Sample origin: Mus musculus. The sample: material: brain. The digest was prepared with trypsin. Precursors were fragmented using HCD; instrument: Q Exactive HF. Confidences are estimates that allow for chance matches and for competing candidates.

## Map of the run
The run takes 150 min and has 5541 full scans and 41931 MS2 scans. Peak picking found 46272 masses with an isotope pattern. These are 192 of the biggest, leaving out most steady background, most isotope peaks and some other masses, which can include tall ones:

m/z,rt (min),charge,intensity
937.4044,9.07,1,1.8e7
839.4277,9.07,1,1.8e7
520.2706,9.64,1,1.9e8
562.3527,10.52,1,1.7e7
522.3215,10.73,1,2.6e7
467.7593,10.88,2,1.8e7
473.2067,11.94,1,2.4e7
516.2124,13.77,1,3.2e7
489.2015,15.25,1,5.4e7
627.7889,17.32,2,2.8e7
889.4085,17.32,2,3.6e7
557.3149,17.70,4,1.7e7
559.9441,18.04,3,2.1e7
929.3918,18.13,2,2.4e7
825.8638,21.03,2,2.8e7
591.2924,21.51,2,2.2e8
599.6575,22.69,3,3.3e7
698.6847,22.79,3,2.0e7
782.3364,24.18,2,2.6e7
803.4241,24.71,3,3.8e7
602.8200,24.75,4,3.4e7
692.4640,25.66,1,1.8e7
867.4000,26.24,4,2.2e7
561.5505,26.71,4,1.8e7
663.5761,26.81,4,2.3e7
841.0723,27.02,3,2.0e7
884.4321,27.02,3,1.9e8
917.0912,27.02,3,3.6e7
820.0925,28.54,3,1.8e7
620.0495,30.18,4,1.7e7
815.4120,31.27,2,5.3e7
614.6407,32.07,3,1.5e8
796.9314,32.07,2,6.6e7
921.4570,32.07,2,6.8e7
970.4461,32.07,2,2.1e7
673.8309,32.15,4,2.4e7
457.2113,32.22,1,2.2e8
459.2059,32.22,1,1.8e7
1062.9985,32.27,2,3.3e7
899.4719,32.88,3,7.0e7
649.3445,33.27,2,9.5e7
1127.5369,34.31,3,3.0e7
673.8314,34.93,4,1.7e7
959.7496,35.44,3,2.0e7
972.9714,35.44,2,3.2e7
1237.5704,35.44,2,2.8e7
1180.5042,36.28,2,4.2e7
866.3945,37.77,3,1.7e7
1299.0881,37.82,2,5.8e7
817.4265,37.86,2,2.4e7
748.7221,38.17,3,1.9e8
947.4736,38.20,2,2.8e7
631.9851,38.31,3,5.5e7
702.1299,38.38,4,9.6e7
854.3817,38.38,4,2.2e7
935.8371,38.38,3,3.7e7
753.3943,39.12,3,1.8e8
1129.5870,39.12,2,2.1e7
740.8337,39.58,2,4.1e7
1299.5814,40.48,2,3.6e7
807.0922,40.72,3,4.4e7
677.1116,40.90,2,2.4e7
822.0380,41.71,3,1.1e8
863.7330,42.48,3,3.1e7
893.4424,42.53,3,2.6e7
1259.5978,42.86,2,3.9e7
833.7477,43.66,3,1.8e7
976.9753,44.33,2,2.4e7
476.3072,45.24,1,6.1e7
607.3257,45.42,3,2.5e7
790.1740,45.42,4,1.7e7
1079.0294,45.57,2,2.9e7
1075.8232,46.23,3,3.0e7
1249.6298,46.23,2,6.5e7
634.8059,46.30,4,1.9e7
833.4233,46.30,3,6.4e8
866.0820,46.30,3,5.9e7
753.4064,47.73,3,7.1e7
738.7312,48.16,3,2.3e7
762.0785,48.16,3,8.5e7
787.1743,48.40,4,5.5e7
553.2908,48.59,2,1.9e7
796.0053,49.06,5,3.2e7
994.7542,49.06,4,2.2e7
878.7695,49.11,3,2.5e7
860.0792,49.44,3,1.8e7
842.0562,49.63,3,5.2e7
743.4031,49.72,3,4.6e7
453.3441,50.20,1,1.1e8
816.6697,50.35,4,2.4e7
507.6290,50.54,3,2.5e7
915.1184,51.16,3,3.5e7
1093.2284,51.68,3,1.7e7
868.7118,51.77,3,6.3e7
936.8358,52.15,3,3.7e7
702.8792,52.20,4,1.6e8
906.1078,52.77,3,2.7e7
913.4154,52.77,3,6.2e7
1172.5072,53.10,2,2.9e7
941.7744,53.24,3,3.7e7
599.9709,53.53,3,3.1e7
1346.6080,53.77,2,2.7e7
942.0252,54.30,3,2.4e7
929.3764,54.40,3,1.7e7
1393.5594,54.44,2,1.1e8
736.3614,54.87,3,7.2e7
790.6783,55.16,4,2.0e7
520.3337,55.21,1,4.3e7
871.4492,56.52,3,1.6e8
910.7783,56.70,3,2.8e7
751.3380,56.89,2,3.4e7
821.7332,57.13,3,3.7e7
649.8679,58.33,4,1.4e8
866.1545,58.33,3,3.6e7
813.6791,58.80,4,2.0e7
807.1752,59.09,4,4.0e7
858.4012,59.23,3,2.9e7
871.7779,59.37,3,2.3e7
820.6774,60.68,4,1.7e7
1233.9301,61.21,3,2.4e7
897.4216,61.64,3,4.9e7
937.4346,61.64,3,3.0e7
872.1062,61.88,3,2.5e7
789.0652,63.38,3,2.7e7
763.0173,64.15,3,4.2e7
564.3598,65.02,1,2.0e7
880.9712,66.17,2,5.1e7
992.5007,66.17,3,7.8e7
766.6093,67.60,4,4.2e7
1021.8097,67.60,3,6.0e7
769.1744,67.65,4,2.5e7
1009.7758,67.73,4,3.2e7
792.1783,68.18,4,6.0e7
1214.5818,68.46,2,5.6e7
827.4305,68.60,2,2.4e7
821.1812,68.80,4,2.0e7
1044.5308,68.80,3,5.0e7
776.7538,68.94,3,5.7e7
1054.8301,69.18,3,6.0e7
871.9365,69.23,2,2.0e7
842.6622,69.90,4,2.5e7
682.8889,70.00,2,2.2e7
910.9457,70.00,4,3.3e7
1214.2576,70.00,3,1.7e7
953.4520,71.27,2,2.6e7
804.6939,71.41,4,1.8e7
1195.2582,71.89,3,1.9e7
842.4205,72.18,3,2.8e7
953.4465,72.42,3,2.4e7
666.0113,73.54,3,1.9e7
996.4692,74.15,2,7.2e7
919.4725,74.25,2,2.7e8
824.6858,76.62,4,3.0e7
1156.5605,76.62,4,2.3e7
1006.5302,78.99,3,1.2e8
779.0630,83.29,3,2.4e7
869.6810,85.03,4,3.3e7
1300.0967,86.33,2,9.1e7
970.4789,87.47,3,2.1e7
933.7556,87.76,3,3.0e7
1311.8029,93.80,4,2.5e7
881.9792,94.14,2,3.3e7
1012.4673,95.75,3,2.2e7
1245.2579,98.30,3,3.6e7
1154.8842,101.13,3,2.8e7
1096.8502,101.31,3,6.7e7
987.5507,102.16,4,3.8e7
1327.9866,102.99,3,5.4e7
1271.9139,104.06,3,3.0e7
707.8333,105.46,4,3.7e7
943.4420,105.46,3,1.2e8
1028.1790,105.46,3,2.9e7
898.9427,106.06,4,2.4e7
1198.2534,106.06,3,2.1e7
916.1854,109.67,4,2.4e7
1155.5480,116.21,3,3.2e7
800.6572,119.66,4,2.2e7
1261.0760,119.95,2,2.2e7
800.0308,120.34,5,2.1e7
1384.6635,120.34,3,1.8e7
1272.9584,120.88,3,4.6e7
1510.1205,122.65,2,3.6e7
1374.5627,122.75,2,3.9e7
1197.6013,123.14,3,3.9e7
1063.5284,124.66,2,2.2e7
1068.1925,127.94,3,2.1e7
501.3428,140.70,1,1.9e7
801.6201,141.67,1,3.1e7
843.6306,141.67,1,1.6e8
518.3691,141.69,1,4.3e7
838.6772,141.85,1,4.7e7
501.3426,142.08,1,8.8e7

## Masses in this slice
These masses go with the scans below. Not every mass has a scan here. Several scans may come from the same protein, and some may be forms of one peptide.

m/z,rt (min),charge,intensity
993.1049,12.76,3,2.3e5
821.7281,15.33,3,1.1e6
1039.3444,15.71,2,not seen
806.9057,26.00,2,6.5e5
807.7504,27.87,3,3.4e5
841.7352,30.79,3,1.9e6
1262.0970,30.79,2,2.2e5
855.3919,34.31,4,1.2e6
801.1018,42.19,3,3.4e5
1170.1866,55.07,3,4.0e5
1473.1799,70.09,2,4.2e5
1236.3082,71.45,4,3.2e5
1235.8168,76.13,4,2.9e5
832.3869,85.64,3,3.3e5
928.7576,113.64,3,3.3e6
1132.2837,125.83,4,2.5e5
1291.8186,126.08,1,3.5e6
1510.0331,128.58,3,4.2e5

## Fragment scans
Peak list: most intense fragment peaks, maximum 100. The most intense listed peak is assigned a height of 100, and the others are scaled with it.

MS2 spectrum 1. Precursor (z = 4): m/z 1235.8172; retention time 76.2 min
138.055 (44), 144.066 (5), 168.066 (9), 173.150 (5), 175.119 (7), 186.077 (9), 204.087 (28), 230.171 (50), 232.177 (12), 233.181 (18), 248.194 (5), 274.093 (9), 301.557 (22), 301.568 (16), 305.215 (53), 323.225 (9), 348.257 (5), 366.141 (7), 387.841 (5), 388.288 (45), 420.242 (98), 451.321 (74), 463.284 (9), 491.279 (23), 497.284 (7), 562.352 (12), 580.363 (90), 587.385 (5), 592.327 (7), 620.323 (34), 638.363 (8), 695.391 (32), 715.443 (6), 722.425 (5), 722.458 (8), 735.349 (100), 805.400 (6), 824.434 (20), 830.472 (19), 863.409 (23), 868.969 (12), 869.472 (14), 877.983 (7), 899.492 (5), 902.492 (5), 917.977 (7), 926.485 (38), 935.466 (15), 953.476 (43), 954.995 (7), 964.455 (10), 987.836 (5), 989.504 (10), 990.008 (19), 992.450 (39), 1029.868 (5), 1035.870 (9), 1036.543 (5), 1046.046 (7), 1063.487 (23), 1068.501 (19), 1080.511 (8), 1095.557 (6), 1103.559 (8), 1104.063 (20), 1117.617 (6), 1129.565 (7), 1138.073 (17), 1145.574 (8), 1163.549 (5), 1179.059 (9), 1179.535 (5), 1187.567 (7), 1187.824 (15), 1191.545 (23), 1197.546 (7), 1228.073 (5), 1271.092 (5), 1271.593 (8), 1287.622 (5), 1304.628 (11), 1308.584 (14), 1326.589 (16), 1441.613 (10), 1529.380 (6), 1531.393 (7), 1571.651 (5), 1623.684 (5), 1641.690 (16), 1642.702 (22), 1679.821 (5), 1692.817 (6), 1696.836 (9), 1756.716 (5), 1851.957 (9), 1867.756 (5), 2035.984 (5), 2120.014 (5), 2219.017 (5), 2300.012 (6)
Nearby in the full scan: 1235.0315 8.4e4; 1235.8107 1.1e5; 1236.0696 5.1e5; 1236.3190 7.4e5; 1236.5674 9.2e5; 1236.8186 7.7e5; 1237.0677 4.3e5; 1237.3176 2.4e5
Call: [TMTpro]-DAEDQEAQLK[TMTpro]NGS[Phospho]LDS[Phospho]PGK[TMTpro]QDAEDEEDEEDEK[TMTpro]
ID confidence: 0.99
From: Nuclear migration protein nudC (Nudc, O35685)
Labelled peaks: 735.35 (b4); 420.24 (b1); 580.36 (y2); 451.32 (y1); 305.22 (intact tag); 953.48 (y5); 992.45 (b6); 620.32 (b3); 695.39 (y3); 863.41 (b5); 491.28 (b2); 1063.49 (b7); 1191.55 (b8); 1642.70 (y11 isotope); 824.43 (y4); 830.47 (internal PGK[TMTpro]QD); 1068.50 (y6); 1641.69 (y11); 1326.59 (y8); 935.47 (y5-H2O); 869.47 (b10++ isotope); 1308.58 (y8-H2O); 868.97 (b10++); 562.35 (y2-H2O); 1304.63 (b9); 1441.61 (y9); 964.46 (a6); 463.28 (a2); 592.33 (a3); 1187.57 (y15++); 1197.55 (y7); 715.44 (internal PGK[TMTpro]Q); 1623.68 (y11-H2O); 1756.72 (y12); 587.39 (internal PGK[TMTpro]); 1163.55 (a8); 1179.54 (y7-H2O); 1867.76 (y13-NH3)

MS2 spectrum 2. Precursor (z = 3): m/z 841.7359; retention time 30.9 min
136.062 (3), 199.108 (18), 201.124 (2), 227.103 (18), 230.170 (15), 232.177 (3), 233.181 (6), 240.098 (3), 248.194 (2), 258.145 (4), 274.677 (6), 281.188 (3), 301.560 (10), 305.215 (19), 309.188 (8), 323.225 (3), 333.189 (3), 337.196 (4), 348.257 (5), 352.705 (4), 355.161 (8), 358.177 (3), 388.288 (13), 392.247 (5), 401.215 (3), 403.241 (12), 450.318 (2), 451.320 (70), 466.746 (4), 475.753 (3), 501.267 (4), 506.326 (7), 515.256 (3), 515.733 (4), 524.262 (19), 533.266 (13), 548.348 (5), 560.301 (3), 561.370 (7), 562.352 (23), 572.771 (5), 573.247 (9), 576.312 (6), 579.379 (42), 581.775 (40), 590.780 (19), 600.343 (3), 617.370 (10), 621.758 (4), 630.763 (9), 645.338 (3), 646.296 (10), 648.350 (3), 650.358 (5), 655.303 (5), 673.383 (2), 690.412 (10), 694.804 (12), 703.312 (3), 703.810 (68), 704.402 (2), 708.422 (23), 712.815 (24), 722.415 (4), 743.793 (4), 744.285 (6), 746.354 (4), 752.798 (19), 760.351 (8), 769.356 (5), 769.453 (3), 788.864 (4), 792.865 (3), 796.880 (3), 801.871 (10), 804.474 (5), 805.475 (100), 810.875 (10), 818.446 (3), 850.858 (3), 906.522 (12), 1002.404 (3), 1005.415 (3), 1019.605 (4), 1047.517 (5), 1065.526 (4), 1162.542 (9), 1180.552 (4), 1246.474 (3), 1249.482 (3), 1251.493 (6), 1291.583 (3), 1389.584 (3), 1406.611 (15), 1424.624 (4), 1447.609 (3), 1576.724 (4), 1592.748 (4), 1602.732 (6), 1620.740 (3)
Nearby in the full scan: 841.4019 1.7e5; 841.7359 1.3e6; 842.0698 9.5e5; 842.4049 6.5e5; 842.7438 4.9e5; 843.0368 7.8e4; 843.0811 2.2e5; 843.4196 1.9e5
Call: [TMTpro]-SRS[Phospho]SNNDDEDLTPEQK[TMTpro]
ID confidence: 0.98
From: Transcription factor 4 (Tcf4, Q60722)
Labelled peaks: 805.48 (y4); 451.32 (y1); 703.81 (b10-H3PO4++); 579.38 (y2); 581.78 (b8-H3PO4++); 708.42 (y3); 562.35 (y2-NH3); 305.22 (intact tag); 524.26 (b7-H3PO4++); 752.80 (b10++); 199.11 (internal TP); 227.10 (internal PE); 1406.61 (b10-H3PO4); 403.24 (y4++); 906.52 (y5); 617.37 (b3-H3PO4); 810.88 (b12-H3PO4++); 690.41 (y3-H2O); 646.30 (b9-H3PO4++); 573.25 (b7++); 630.76 (b8++); 1162.54 (b8-H3PO4); 760.35 (b11-H3PO4++); 309.19 (b3-H3PO4++); 355.16 (internal PEQ); 561.37 (y2-H2O); 744.29 (b10-NH3++); 274.68 (b2++); 548.35 (b2); 392.25 (b1); 1047.52 (b7-H3PO4); 515.73 (b6++); 743.79 (b10-H2O++); 1019.61 (y6); 466.75 (b6-H3PO4++); 352.71 (b4-H3PO4++); 621.76 (b8-H2O++); 358.18 (b3++); 818.45 (b5-H3PO4); 850.86 (b12-H2O++); 1291.58 (b9-H3PO4); 1620.74 (b12-H3PO4); 704.40 (b4-H3PO4)

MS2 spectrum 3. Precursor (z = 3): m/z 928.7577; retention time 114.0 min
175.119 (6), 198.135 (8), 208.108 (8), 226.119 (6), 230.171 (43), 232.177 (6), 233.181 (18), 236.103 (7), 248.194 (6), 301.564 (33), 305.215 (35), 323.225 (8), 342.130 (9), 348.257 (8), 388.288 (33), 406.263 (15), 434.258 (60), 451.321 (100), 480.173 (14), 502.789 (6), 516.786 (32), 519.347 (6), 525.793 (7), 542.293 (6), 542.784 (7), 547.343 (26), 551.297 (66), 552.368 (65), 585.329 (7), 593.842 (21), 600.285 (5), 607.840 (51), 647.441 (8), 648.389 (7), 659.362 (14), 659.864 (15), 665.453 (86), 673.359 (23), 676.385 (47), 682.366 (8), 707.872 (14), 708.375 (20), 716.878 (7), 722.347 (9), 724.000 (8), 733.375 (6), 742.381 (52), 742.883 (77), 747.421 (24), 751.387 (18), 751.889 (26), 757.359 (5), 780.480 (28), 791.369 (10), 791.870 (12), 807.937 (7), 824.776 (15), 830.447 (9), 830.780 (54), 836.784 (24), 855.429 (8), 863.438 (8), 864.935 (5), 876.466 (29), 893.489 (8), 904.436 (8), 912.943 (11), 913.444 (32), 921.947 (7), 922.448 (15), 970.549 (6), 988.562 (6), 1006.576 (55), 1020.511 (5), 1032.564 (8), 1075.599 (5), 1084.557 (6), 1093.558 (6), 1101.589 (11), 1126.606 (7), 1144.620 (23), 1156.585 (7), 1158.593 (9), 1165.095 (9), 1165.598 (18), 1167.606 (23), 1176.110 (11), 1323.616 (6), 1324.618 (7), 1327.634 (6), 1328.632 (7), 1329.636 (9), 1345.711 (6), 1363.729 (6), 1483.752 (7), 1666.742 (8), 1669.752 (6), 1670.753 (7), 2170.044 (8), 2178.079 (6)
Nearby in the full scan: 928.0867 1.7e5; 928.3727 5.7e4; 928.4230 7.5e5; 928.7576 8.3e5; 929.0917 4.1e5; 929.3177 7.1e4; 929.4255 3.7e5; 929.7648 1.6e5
Call: unknown

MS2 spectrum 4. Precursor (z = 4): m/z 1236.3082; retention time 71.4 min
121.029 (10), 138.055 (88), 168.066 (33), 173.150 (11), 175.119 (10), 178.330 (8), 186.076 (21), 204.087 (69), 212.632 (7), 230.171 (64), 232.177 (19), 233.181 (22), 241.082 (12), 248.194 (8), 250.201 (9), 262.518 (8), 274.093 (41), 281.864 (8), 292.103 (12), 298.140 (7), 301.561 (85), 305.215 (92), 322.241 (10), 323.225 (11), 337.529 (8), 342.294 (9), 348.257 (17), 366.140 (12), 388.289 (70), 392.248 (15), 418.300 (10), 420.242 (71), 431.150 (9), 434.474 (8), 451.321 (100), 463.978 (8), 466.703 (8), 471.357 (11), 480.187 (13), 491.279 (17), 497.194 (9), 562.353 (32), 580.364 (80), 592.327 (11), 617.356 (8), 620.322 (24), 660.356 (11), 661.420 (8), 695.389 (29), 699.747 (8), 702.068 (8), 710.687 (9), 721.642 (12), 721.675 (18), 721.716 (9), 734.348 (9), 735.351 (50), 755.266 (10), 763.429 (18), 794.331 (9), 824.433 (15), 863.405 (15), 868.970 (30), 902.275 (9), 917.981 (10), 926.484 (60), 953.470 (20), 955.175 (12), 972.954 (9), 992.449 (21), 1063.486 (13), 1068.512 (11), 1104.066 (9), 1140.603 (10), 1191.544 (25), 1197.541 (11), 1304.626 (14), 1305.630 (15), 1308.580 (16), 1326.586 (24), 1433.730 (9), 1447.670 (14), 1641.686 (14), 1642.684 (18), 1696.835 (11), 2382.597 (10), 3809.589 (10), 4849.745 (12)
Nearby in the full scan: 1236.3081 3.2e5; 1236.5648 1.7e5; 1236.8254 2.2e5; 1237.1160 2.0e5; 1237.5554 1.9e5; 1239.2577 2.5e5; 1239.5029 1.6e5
Call: [TMTpro]-DAEDQEAQLK[TMTpro]N[Deamidated]GS[Phospho]LDS[Phospho]PGK[TMTpro]QDAEDEEDEEDEK[TMTpro] with an M+1 precursor
ID confidence: 0.90
From: Nuclear migration protein nudC (Nudc, O35685)
Labelled peaks: 451.32 (y1); 305.22 (intact tag); 580.36 (y2); 420.24 (b1); 926.48 (b11++); 735.35 (b4); 562.35 (y2-H2O); 868.97 (b10++); 695.39 (y3); 1191.54 (b8); 620.32 (b3); 1326.59 (y8); 992.45 (b6); 953.47 (y5); 1642.68 (y11 isotope); 491.28 (b2); 1308.58 (y8-H2O); 392.25 (a1); 1305.63 (b9 isotope); 863.41 (b5); 824.43 (y4); 1304.63 (b9); 1641.69 (y11); 1063.49 (b7); 1068.51 (y6); 592.33 (a3); 1197.54 (y7); 661.42 (internal LK[TMTpro]N[Deamidated])

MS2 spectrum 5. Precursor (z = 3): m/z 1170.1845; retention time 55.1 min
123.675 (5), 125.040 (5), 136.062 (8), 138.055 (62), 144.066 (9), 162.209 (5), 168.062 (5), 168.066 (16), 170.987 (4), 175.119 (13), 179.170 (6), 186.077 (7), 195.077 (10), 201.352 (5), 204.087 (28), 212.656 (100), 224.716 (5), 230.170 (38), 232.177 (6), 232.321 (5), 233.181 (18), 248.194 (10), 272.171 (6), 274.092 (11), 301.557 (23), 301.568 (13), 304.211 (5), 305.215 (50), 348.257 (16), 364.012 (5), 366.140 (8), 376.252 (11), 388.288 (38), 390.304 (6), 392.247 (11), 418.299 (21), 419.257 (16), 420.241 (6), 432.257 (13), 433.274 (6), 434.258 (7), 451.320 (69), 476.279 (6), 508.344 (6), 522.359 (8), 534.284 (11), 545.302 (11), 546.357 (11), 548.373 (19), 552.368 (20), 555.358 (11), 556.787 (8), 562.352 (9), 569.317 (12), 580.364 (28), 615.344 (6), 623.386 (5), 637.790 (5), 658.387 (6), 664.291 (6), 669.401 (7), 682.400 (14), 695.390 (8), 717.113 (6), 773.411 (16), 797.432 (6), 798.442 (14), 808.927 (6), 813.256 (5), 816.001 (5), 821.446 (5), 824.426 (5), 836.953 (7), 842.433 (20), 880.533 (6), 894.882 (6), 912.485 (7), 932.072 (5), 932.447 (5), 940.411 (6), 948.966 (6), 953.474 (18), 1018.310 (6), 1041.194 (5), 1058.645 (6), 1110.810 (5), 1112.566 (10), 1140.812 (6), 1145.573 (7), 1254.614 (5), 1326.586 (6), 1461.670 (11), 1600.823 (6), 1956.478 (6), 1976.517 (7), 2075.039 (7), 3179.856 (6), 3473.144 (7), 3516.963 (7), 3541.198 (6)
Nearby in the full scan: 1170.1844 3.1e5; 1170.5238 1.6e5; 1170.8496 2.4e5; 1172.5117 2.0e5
Against scan 1, this peptide measures about 1431.71 Da lighter. The peaks in common include that scan's y1, y2, y3, y4, y5 and y8.
Call: [TMTpro]-NGS[Phospho]LDS[Phospho]PGK[TMTpro]QDAEDEEDEEDEK[TMTpro]
ID confidence: 0.99
From: Nuclear migration protein nudC (Nudc, O35685)
Labelled peaks: 451.32 (y1); 305.22 (intact tag); 580.36 (y2); 953.47 (y5); 773.41 (b5-H3PO4); 419.26 (b1); 545.30 (b3-H3PO4); 562.35 (y2-H2O); 695.39 (y3); 658.39 (b4-H3PO4); 940.41 (b6-H3PO4); 476.28 (b2); 1326.59 (y8); 824.43 (y4)

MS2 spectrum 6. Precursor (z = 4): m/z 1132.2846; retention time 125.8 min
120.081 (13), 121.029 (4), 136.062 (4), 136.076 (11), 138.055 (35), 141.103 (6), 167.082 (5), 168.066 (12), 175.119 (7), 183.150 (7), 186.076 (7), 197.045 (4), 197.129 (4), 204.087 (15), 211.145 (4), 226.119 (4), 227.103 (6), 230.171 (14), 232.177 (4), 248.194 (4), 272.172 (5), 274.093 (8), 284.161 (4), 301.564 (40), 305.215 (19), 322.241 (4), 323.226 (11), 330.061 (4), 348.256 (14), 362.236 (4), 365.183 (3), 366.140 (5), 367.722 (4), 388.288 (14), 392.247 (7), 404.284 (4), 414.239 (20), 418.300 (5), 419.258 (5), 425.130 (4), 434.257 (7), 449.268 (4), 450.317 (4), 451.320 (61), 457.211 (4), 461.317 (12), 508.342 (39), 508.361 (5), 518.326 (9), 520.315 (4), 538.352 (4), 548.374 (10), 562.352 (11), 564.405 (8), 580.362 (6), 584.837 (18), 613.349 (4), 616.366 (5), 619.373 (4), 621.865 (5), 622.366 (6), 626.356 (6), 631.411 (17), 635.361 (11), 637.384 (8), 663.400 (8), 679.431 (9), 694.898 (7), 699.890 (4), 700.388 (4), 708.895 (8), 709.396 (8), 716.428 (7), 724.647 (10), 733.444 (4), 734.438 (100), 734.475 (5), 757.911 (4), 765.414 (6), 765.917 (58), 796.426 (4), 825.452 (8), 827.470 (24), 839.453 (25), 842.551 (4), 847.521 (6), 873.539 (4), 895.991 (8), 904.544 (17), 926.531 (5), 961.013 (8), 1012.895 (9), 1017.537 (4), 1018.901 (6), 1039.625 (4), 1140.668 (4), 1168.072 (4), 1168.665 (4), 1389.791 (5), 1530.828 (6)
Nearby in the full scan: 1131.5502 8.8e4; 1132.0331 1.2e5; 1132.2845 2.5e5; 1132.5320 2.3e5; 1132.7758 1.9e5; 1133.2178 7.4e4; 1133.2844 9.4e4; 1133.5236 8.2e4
Call: [TMTpro]-RPPGDVLETFNFLENADDS[Phospho]DEEENDM[Oxidation]IEGIPEGK[TMTpro]
ID confidence: 0.90
From: Striatin-3 (Strn3, Q9ERG2)
Labelled peaks: 734.44 (y4); 451.32 (y1); 765.92 (b11++); 508.34 (y2); 839.45 (b12++); 827.47 (b5); 414.24 (b5++); 305.22 (intact tag); 584.84 (b8++); 904.54 (y6); 120.08 (Imm-F); 461.32 (b1); 635.36 (b9++); 709.40 (b10++ isotope); 708.90 (b10++); 637.38 (y3); 895.99 (b13++); 183.15 (internal IP-CO); 716.43 (y4-H2O); 227.10 (internal PE); 626.36 (b9-H2O++); 1530.83 (b11); 847.52 (y5); 926.53 (b6); 1168.67 (b8); 700.39 (b10-NH3++); 699.89 (b10-H2O++); 1017.54 (b15++); 211.15 (internal IP); 367.72 (y4++); 619.37 (y3-H2O); 1140.67 (a8); 1039.63 (b7); 520.32 (b7++); 1168.07 (b18++)

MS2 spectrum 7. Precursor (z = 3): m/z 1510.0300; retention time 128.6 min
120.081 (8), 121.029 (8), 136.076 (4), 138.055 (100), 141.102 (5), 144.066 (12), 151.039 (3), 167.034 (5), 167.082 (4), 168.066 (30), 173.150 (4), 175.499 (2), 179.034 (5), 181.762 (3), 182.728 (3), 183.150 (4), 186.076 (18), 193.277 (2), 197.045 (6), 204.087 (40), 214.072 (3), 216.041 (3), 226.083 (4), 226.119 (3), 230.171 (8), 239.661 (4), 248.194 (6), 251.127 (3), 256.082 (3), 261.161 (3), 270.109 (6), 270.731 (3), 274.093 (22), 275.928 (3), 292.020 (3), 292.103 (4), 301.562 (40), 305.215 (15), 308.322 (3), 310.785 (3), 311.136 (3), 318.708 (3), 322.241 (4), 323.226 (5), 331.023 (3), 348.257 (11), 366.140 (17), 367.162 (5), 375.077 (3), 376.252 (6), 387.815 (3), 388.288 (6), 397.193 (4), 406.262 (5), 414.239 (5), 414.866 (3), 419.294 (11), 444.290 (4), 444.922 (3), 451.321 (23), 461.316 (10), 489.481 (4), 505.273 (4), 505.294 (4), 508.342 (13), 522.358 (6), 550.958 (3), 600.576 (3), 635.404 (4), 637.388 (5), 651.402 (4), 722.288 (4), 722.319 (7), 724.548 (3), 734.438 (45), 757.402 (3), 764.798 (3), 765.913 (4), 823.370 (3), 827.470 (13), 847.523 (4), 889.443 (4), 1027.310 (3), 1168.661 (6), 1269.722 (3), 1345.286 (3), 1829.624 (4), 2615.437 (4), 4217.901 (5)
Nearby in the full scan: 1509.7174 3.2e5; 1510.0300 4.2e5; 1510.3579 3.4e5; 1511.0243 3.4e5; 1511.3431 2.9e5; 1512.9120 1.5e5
Call: [TMTpro]-RPPGDVLETFNFLENADDS[Phospho]DEEENDM[Oxidation]IEGIPEGK[TMTpro] with an M+2 precursor
ID confidence: 0.50
Runners-up: [TMTpro]-RPPGDVLETFNFLENADDS[Phospho]DEEEN[Deamidated]DM[Oxidation]IEGIPEGK[TMTpro] with an M+1 precursor - 0.20; [TMTpro]-RPPGDVLETFNFLEN[Deamidated]ADDS[Phospho]DEEENDM[Oxidation]IEGIPEGK[TMTpro] with an M+1 precursor - 0.20
The 1 Da shift has two readings: isotope or deamidation.
From: Striatin-3 (Strn3, Q9ERG2)
Labelled peaks (top candidate): 734.44 (y4); 451.32 (y1); 305.22 (intact tag); 827.47 (b5); 508.34 (y2); 461.32 (b1); 120.08 (Imm-F); 270.11 (internal PGD); 1168.66 (b8); 414.24 (b5++); 367.16 (internal PPGD); 637.39 (y3); 765.91 (b11++); 847.52 (y5); 1269.72 (b9); 757.40 (b11-NH3++)

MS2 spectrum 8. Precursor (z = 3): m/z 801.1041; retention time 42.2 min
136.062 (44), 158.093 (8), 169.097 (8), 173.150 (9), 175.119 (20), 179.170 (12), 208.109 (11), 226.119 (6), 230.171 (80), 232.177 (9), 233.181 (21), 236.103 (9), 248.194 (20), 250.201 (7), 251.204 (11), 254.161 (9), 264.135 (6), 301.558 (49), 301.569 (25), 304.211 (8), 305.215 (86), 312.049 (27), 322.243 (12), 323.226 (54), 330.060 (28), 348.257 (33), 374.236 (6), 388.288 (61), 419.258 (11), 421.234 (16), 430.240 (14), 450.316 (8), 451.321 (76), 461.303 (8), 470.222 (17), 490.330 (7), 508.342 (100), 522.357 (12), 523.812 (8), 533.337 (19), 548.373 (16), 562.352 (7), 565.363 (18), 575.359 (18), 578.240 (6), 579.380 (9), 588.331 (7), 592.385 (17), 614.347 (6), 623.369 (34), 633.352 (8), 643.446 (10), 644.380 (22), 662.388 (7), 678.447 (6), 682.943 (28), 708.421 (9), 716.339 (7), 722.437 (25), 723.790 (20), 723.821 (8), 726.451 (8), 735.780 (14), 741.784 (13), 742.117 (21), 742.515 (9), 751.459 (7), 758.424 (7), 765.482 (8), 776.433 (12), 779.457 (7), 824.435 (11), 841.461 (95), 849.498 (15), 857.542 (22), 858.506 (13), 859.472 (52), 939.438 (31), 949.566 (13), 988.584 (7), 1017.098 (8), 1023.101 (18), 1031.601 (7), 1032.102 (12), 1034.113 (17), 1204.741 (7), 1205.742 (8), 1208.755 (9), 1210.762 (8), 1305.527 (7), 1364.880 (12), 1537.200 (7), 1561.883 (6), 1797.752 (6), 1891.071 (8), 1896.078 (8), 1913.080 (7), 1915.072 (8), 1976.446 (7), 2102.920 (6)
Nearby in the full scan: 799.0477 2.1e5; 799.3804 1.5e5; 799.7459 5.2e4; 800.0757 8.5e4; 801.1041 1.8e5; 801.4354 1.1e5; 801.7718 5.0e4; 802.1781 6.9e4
Call: [TMTpro]-NRS[Phospho]NT[Phospho]PIK[TMTpro]VDGK[TMTpro]
ID confidence: 0.99
From: Glucose-6-phosphate isomerase (Gpi, P06745)
Labelled peaks: 508.34 (y2); 305.22 (intact tag); 451.32 (y1); 623.37 (y3); 939.44 (b5-H3PO4); 682.94 (y7++); 722.44 (y4); 644.38 (b3-H3PO4); 857.54 (internal PIK[TMTpro]VD); 575.36 (b2); 470.22 (b5-H3PO4++); 1364.88 (y7); 419.26 (b1); 643.45 (internal PIK[TMTpro]); 742.52 (internal PIK[TMTpro]V); 758.42 (b4-H3PO4); 490.33 (y2-H2O)

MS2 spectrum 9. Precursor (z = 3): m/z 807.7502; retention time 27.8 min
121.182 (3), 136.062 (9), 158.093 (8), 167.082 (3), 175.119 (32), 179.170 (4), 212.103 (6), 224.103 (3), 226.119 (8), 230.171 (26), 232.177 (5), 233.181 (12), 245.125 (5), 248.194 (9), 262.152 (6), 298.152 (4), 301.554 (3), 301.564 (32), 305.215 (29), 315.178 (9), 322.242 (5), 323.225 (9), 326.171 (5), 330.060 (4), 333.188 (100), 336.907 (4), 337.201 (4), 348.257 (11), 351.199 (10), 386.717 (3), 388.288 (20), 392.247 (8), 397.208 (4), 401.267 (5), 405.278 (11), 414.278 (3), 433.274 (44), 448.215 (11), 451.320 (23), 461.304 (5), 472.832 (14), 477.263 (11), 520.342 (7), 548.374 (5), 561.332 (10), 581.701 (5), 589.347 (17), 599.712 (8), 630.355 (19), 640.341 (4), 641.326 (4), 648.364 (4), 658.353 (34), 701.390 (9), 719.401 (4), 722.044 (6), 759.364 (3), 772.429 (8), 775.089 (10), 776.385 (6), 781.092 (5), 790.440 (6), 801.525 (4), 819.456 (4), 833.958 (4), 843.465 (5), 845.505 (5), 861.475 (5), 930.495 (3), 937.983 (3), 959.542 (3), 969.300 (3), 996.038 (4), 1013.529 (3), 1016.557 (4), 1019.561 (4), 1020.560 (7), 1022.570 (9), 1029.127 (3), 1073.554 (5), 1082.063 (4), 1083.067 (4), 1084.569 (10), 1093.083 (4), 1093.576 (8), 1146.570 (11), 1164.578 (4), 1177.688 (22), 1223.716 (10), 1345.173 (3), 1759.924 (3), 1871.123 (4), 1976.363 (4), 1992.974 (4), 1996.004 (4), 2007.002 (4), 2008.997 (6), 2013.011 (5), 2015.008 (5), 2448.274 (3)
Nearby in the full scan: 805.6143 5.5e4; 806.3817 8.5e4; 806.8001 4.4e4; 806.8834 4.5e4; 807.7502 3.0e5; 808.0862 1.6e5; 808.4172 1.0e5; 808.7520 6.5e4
Call: [TMTpro]-QQSAAAS[Phospho]TDSK[TMTpro]PIDASR
ID confidence: 0.75
Runners-up: [TMTpro]-QQSAAAST[Phospho]DSK[TMTpro]PIDASR - 0.20
The site of the modification is ambiguous.
From: Aminoacyl tRNA synthase complex-interacting multifunctional protein 1 (Aimp1, P31230)
Labelled peaks (top candidate): 333.19 (y3); 433.27 (b1); 658.35 (y6); 175.12 (y1); 305.22 (intact tag); 1177.69 (y8); 630.36 (b3-H2O); 589.35 (y8++); 405.28 (a1); 1146.57 (b9-H3PO4); 448.22 (y4); 775.09 (parent-H3PO4+++); 561.33 (b2); 701.39 (b4-H2O); 315.18 (y3-H2O); 158.09 (y1-NH3); 772.43 (b5-H2O); 520.34 (internal SK[TMTpro]); 790.44 (b5); 262.15 (y2); 326.17 (internal PID); 861.48 (b6); 843.47 (b6-H2O); 245.13 (y2-NH3); 640.34 (y6-H2O); 397.21 (internal PIDA); 641.33 (y6-NH3); 648.36 (b3); 719.40 (b4); 996.04 (b14-H3PO4++); 930.50 (b7-H3PO4)

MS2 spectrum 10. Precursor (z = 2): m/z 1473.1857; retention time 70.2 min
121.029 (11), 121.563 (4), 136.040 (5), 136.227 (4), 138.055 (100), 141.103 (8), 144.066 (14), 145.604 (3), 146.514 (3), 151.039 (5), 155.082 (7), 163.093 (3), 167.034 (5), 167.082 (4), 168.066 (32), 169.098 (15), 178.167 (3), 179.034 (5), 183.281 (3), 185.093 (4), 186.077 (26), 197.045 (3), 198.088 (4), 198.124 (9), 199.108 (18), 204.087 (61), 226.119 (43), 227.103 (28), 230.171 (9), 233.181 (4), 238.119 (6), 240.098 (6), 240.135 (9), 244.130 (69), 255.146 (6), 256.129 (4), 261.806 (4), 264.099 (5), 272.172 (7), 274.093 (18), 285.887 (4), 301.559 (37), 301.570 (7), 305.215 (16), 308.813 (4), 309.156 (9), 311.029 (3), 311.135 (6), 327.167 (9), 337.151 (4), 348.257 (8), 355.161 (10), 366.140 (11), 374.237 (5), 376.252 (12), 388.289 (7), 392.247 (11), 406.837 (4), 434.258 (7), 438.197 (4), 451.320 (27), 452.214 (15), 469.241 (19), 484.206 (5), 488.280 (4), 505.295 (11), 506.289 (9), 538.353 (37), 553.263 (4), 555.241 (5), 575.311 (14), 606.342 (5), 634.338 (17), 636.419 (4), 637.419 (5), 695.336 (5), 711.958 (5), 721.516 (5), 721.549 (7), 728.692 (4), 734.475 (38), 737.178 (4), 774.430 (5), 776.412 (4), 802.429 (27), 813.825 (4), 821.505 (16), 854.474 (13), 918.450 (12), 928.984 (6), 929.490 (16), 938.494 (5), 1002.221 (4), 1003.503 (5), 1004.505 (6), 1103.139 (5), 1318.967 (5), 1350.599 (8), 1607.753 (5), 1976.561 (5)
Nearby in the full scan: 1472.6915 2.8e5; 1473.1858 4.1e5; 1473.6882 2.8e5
Call: [TMTpro]-SNS[Phospho]LDDSTEDVQSM[Oxidation]DVSPVSK[TMTpro] with an M+1 precursor
ID confidence: 0.85
Runners-up: [TMTpro]-S[Phospho]NSLDDSTEDVQSM[Oxidation]DVSPVSK[TMTpro] with an M+1 precursor - 0.10
The site of the modification is ambiguous.
From: MAP7 domain-containing protein 2 (Map7d2, A2AG50)
Labelled peaks (top candidate): 734.48 (y4); 538.35 (y2); 451.32 (y1); 821.51 (y5); 305.22 (intact tag); 575.31 (b3-H3PO4); 918.45 (b6-H3PO4); 392.25 (b1); 506.29 (b2); 1350.60 (b10-H3PO4); 637.42 (y3); 488.28 (b2-H2O)

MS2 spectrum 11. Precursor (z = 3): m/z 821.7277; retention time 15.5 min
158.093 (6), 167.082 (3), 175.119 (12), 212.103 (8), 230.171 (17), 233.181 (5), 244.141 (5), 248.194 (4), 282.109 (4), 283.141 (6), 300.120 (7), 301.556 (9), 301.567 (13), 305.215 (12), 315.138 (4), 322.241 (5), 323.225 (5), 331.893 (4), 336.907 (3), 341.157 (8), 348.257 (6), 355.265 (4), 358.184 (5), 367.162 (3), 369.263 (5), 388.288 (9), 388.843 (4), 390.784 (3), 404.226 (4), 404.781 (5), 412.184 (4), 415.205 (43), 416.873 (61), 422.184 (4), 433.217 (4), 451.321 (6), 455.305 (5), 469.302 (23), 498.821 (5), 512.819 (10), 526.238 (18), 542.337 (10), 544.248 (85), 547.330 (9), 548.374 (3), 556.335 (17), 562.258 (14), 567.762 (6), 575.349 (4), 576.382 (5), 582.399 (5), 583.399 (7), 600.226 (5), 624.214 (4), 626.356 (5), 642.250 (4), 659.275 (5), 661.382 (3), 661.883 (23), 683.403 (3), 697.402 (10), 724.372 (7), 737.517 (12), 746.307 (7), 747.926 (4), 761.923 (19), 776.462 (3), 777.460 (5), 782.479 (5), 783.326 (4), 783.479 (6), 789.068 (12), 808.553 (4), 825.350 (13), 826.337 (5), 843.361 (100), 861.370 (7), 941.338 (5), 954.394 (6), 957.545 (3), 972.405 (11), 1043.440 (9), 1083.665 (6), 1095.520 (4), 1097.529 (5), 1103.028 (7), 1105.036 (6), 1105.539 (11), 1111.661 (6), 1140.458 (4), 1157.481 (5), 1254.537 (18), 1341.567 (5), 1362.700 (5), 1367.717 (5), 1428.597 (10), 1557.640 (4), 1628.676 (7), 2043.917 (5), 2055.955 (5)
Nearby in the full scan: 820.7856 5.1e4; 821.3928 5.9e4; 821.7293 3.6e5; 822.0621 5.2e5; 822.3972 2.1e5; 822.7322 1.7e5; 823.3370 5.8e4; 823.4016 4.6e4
Call: [TMTpro]-K[TMTpro]AESSPNAEPSDEGNS[Phospho]R
ID confidence: 0.99
From: SPARC-like protein 1 (Sparcl1, P70663)
Labelled peaks: 843.36 (y8-H3PO4); 544.25 (y5-H3PO4); 415.21 (y4-H3PO4); 469.30 (b3++); 661.88 (b7++); 761.92 (b9++); 1254.54 (y12-H3PO4); 556.34 (b5++); 737.52 (b1); 175.12 (y1); 305.22 (intact tag); 789.07 (parent-H3PO4+++); 972.41 (y9-H3PO4); 512.82 (b4++); 697.40 (b8++); 1428.60 (y14-H3PO4); 547.33 (b5-H2O++); 1043.44 (y10-H3PO4); 212.10 (internal PN); 300.12 (internal PSD); 1628.68 (y16-H3PO4); 746.31 (y7-H3PO4); 283.14 (internal PNA); 1111.66 (b5); 158.09 (y1-NH3); 1083.67 (a5); 369.26 (b1++); 244.14 (y2-H3PO4); 1157.48 (y11-H3PO4); 1341.57 (y13-H3PO4); 358.18 (y3-H3PO4); 941.34 (y8); 600.23 (internal PSDEGN); 404.78 (b2++); 659.28 (y6-H3PO4); 282.11 (internal PSD-H2O); 624.21 (y5-H2O); 422.18 (y8-H3PO4++); 1557.64 (y15-H3PO4); 412.18 (internal PNAE); 808.55 (b2)

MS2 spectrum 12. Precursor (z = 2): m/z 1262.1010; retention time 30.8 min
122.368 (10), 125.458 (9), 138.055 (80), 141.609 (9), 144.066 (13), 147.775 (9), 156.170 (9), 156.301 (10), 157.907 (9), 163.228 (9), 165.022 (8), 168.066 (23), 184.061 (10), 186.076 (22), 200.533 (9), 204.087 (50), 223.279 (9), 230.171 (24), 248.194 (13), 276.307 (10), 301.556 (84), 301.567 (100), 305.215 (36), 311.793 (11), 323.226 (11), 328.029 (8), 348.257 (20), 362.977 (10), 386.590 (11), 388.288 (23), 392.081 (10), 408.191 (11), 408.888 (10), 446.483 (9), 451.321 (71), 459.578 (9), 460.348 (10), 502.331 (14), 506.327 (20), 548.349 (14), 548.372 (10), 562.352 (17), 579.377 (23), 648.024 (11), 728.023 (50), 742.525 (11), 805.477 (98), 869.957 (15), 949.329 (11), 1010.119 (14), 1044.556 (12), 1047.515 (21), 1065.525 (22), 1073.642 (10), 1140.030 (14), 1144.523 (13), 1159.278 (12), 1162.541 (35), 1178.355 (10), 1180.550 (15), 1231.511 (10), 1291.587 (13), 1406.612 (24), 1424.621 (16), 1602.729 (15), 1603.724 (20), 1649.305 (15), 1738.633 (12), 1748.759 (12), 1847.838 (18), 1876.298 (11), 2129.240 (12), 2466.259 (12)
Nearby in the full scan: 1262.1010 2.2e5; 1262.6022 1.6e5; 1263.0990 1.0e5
The same neutral mass as scan 2, in a different charge state and at about the same time. A modification may sit on another residue here, which would move the fragments between the two sites. Shared peaks include scan 2's b2, y1, y2 and y4.
Call: [TMTpro]-SRSSNNDDEDLT[Phospho]PEQK[TMTpro]
ID confidence: 0.90
From: Transcription factor 4 (Tcf4, Q60722)
Labelled peaks: 805.48 (y4); 451.32 (y1); 305.22 (intact tag); 1162.54 (b8-H2O); 1406.61 (b10-H2O); 579.38 (y2); 1065.53 (b7); 1047.52 (b7-H2O); 562.35 (y2-NH3); 1424.62 (b10); 1180.55 (b8); 548.35 (b2); 1291.59 (b9-H2O)

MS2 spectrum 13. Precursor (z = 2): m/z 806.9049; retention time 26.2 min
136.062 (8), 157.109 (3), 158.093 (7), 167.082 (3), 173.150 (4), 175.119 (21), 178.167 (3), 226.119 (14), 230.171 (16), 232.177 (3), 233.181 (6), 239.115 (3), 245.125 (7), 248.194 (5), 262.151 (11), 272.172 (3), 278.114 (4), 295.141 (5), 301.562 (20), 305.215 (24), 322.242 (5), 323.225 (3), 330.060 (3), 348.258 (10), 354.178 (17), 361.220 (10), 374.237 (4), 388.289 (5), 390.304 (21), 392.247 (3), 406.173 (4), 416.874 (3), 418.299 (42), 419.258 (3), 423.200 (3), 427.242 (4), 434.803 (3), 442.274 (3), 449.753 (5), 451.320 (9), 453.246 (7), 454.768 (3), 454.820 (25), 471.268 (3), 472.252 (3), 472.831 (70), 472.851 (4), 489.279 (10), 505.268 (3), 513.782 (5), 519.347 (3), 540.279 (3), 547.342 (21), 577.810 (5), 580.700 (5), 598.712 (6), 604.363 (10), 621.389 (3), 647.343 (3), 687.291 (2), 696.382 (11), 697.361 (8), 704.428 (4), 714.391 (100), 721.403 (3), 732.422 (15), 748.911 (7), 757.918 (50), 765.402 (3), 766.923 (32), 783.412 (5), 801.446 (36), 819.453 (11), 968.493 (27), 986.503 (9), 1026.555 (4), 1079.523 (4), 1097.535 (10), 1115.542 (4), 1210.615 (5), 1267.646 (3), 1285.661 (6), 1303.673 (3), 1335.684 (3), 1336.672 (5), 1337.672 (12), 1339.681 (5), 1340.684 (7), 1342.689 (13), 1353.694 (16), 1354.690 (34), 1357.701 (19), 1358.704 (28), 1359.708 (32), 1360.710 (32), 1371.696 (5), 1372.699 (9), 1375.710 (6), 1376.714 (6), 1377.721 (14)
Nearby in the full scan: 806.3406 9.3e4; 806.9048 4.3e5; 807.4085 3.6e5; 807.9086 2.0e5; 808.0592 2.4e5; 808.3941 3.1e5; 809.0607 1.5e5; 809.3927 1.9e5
Call: [TMTpro]-LEGQS[Phospho]PQQVSR
ID confidence: 0.99
From: Tax1-binding protein 1 homolog (Tax1bp1, Q3UKC1)
Labelled peaks: 714.39 (y6); 757.92 (parent-H3PO4++); 418.30 (b1); 801.45 (b5-H3PO4); 968.49 (y9-H3PO4); 305.22 (intact tag); 390.30 (a1); 547.34 (b2); 175.12 (y1); 354.18 (internal PQQ); 732.42 (b4); 696.38 (y6-H2O); 262.15 (y2); 1097.54 (y10-H3PO4); 604.36 (b3); 489.28 (y4); 361.22 (y3); 697.36 (y6-NH3); 453.25 (internal PQQV); 245.13 (y2-NH3); 158.09 (y1-NH3); 783.41 (y7-H3PO4); 1026.56 (b7-H3PO4); 704.43 (a4); 157.11 (y1-H2O); 540.28 (internal PQQVS); 519.35 (a2); 471.27 (y4-H2O); 472.25 (y4-NH3)

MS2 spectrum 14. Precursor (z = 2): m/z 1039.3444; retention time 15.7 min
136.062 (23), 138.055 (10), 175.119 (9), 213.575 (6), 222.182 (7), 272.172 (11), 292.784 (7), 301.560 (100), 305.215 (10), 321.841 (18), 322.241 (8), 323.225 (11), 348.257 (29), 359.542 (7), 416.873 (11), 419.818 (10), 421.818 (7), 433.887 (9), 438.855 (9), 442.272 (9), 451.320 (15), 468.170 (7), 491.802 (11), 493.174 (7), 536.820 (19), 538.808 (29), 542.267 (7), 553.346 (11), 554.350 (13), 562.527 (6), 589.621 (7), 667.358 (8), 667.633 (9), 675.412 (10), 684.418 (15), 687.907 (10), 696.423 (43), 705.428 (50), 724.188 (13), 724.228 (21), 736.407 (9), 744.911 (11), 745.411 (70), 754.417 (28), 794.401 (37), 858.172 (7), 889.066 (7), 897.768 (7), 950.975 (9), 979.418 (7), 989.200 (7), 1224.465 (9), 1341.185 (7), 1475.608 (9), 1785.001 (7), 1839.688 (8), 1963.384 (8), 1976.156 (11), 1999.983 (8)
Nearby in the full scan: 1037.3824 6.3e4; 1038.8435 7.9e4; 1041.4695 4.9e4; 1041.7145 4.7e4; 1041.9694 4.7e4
Call: unknown

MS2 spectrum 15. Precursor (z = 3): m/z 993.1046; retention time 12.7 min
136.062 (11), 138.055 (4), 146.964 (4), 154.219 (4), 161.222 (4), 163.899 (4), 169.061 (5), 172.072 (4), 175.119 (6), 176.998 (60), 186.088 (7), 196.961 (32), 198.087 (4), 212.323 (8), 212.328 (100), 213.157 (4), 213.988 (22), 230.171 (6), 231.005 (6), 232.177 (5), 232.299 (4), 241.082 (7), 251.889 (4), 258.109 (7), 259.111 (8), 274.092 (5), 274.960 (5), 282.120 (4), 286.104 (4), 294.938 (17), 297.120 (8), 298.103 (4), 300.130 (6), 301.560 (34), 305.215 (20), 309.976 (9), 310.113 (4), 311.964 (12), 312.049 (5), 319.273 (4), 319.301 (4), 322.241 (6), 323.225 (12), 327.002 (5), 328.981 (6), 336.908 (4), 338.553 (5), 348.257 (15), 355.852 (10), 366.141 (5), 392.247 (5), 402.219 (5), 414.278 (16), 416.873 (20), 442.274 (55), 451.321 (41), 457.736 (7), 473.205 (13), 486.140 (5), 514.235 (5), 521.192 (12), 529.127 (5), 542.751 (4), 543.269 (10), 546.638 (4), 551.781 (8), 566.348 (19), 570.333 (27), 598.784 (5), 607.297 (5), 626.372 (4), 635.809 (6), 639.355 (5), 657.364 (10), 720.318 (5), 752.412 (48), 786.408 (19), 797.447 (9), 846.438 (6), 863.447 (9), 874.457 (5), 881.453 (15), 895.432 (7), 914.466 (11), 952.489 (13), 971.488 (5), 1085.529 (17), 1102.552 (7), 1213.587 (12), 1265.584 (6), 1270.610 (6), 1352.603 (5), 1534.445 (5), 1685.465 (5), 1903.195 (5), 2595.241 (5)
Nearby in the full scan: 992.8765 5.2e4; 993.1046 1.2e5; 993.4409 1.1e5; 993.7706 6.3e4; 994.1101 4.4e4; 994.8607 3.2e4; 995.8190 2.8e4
Call: [TMTpro]-HQSEQGNQGQESDS[Phospho]EAEGEDK[TMTpro]
ID confidence: 0.70
Runners-up: [TMTpro]-HQSEQGNQGQES[Phospho]DSEAEGEDK[TMTpro] - 0.30
The site of the modification is ambiguous.
From: SPARC-like protein 1 (Sparcl1, P70663)
Labelled peaks (top candidate): 442.27 (b1); 752.41 (y4); 451.32 (y1); 570.33 (b2); 305.22 (intact tag); 566.35 (y2); 786.41 (b4); 1085.53 (b7); 414.28 (a1); 881.45 (y5); 952.49 (y6); 1213.59 (b8); 914.47 (b5); 543.27 (b7++); 657.36 (b3); 863.45 (y5-H2O); 457.74 (b5++); 258.11 (internal AEG); 1265.58 (y9-H3PO4); 635.81 (b9++); 300.13 (internal QGN); 1270.61 (b9); 971.49 (b6); 598.78 (b8-NH3++); 1352.60 (y10-H3PO4); 607.30 (b8++); 639.36 (b3-H2O)

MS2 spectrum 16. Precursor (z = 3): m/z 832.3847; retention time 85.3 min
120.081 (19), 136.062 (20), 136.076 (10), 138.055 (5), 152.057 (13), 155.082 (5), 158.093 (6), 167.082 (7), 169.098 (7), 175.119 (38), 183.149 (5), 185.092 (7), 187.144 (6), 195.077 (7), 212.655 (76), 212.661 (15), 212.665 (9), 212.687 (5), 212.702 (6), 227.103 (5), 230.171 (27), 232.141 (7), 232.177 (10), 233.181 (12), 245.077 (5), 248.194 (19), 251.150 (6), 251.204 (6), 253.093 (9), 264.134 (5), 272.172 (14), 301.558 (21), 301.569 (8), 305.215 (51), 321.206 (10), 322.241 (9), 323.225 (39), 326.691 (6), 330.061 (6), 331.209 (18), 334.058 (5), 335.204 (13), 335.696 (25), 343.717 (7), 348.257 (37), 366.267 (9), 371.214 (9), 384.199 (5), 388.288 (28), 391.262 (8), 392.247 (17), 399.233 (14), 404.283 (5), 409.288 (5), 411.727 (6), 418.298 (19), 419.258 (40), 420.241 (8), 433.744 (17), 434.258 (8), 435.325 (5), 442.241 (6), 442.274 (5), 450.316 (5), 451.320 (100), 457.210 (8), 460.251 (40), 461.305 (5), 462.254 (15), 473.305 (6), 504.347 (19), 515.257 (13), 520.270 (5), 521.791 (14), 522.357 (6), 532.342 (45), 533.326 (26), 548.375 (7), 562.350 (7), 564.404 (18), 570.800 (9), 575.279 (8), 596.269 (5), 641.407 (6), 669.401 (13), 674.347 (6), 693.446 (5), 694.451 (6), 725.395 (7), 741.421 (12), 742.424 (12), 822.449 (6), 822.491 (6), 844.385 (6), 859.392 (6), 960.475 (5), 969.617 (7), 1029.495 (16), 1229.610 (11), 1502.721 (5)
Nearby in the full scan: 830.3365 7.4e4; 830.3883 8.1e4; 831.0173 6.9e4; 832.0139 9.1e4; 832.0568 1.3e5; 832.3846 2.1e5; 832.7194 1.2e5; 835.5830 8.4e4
Call: [TMTpro]-NLHQS[Phospho]GFSLS[Phospho]GTQVDEGVR
ID confidence: 0.95
From: Dihydropyrimidinase-related protein 3 (Dpysl3, Q62188)
Labelled peaks: 305.22 (intact tag); 532.34 (b2); 460.25 (y4); 419.26 (b1); 175.12 (y1); 120.08 (Imm-F); 504.35 (a2); 331.21 (y3); 433.74 (b5-H3PO4++); 1029.50 (y10-H3PO4); 462.25 (b6-H3PO4++); 399.23 (b4++); 335.20 (b3++); 515.26 (y10-H3PO4++); 669.40 (b3); 1229.61 (y12-H3PO4); 391.26 (a1); 575.28 (y5); 158.09 (y1-NH3); 326.69 (b3-NH3++); 641.41 (a3); 674.35 (y6); 442.24 (y4-H2O); 960.48 (y9)

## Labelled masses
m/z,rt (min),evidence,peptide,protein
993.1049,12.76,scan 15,[TMTpro]-HQSEQGNQGQESDS[Phospho]EAEGEDK[TMTpro] (site uncertain),Sparcl1
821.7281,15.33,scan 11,[TMTpro]-K[TMTpro]AESSPNAEPSDEGNS[Phospho]R,Sparcl1
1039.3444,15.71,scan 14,no label,-
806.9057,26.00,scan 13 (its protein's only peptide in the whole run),[TMTpro]-LEGQS[Phospho]PQQVSR,Tax1bp1 (rests on one peptide)
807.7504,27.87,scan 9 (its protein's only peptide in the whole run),[TMTpro]-QQSAAAS[Phospho]TDSK[TMTpro]PIDASR (site uncertain),Aimp1 (rests on one peptide)
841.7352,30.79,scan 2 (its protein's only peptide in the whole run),[TMTpro]-SRS[Phospho]SNNDDEDLTPEQK[TMTpro],Tcf4 (rests on one peptide)
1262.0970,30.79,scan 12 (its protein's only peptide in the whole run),[TMTpro]-SRSSNNDDEDLT[Phospho]PEQK[TMTpro],Tcf4 (rests on one peptide)
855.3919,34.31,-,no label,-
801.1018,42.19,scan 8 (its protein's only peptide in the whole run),[TMTpro]-NRS[Phospho]NT[Phospho]PIK[TMTpro]VDGK[TMTpro],Gpi (rests on one peptide)
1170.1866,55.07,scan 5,[TMTpro]-NGS[Phospho]LDS[Phospho]PGK[TMTpro]QDAEDEEDEEDEK[TMTpro],Nudc
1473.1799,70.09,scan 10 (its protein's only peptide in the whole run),[TMTpro]-SNS[Phospho]LDDSTEDVQSM[Oxidation]DVSPVSK[TMTpro] with an M+1 precursor (site uncertain),Map7d2 (rests on one peptide)
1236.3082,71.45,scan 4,[TMTpro]-DAEDQEAQLK[TMTpro]N[Deamidated]GS[Phospho]LDS[Phospho]PGK[TMTpro]QDAEDEEDEEDEK[TMTpro] with an M+1 precursor,Nudc
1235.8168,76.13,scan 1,[TMTpro]-DAEDQEAQLK[TMTpro]NGS[Phospho]LDS[Phospho]PGK[TMTpro]QDAEDEEDEEDEK[TMTpro],Nudc
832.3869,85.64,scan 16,[TMTpro]-NLHQS[Phospho]GFSLS[Phospho]GTQVDEGVR,Dpysl3
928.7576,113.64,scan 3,no label,-
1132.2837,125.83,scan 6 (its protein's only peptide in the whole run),[TMTpro]-RPPGDVLETFNFLENADDS[Phospho]DEEENDM[Oxidation]IEGIPEGK[TMTpro],Strn3 (rests on one peptide)
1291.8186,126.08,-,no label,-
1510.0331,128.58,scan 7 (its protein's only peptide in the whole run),[TMTpro]-RPPGDVLETFNFLENADDS[Phospho]DEEENDM[Oxidation]IEGIPEGK[TMTpro] with an M+2 precursor (uncertain),Strn3 (rests on one peptide)

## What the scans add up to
- Scans 1, 4 and 5: 2 peptides of Nuclear migration protein nudC (Nudc, O35685). These scans cover residues 124-155 of its 332 residues.
- Scans 11 and 15: 2 peptides of SPARC-like protein 1 (Sparcl1, P70663). These scans cover residues 259-279 and 396-412 of its 650 residues.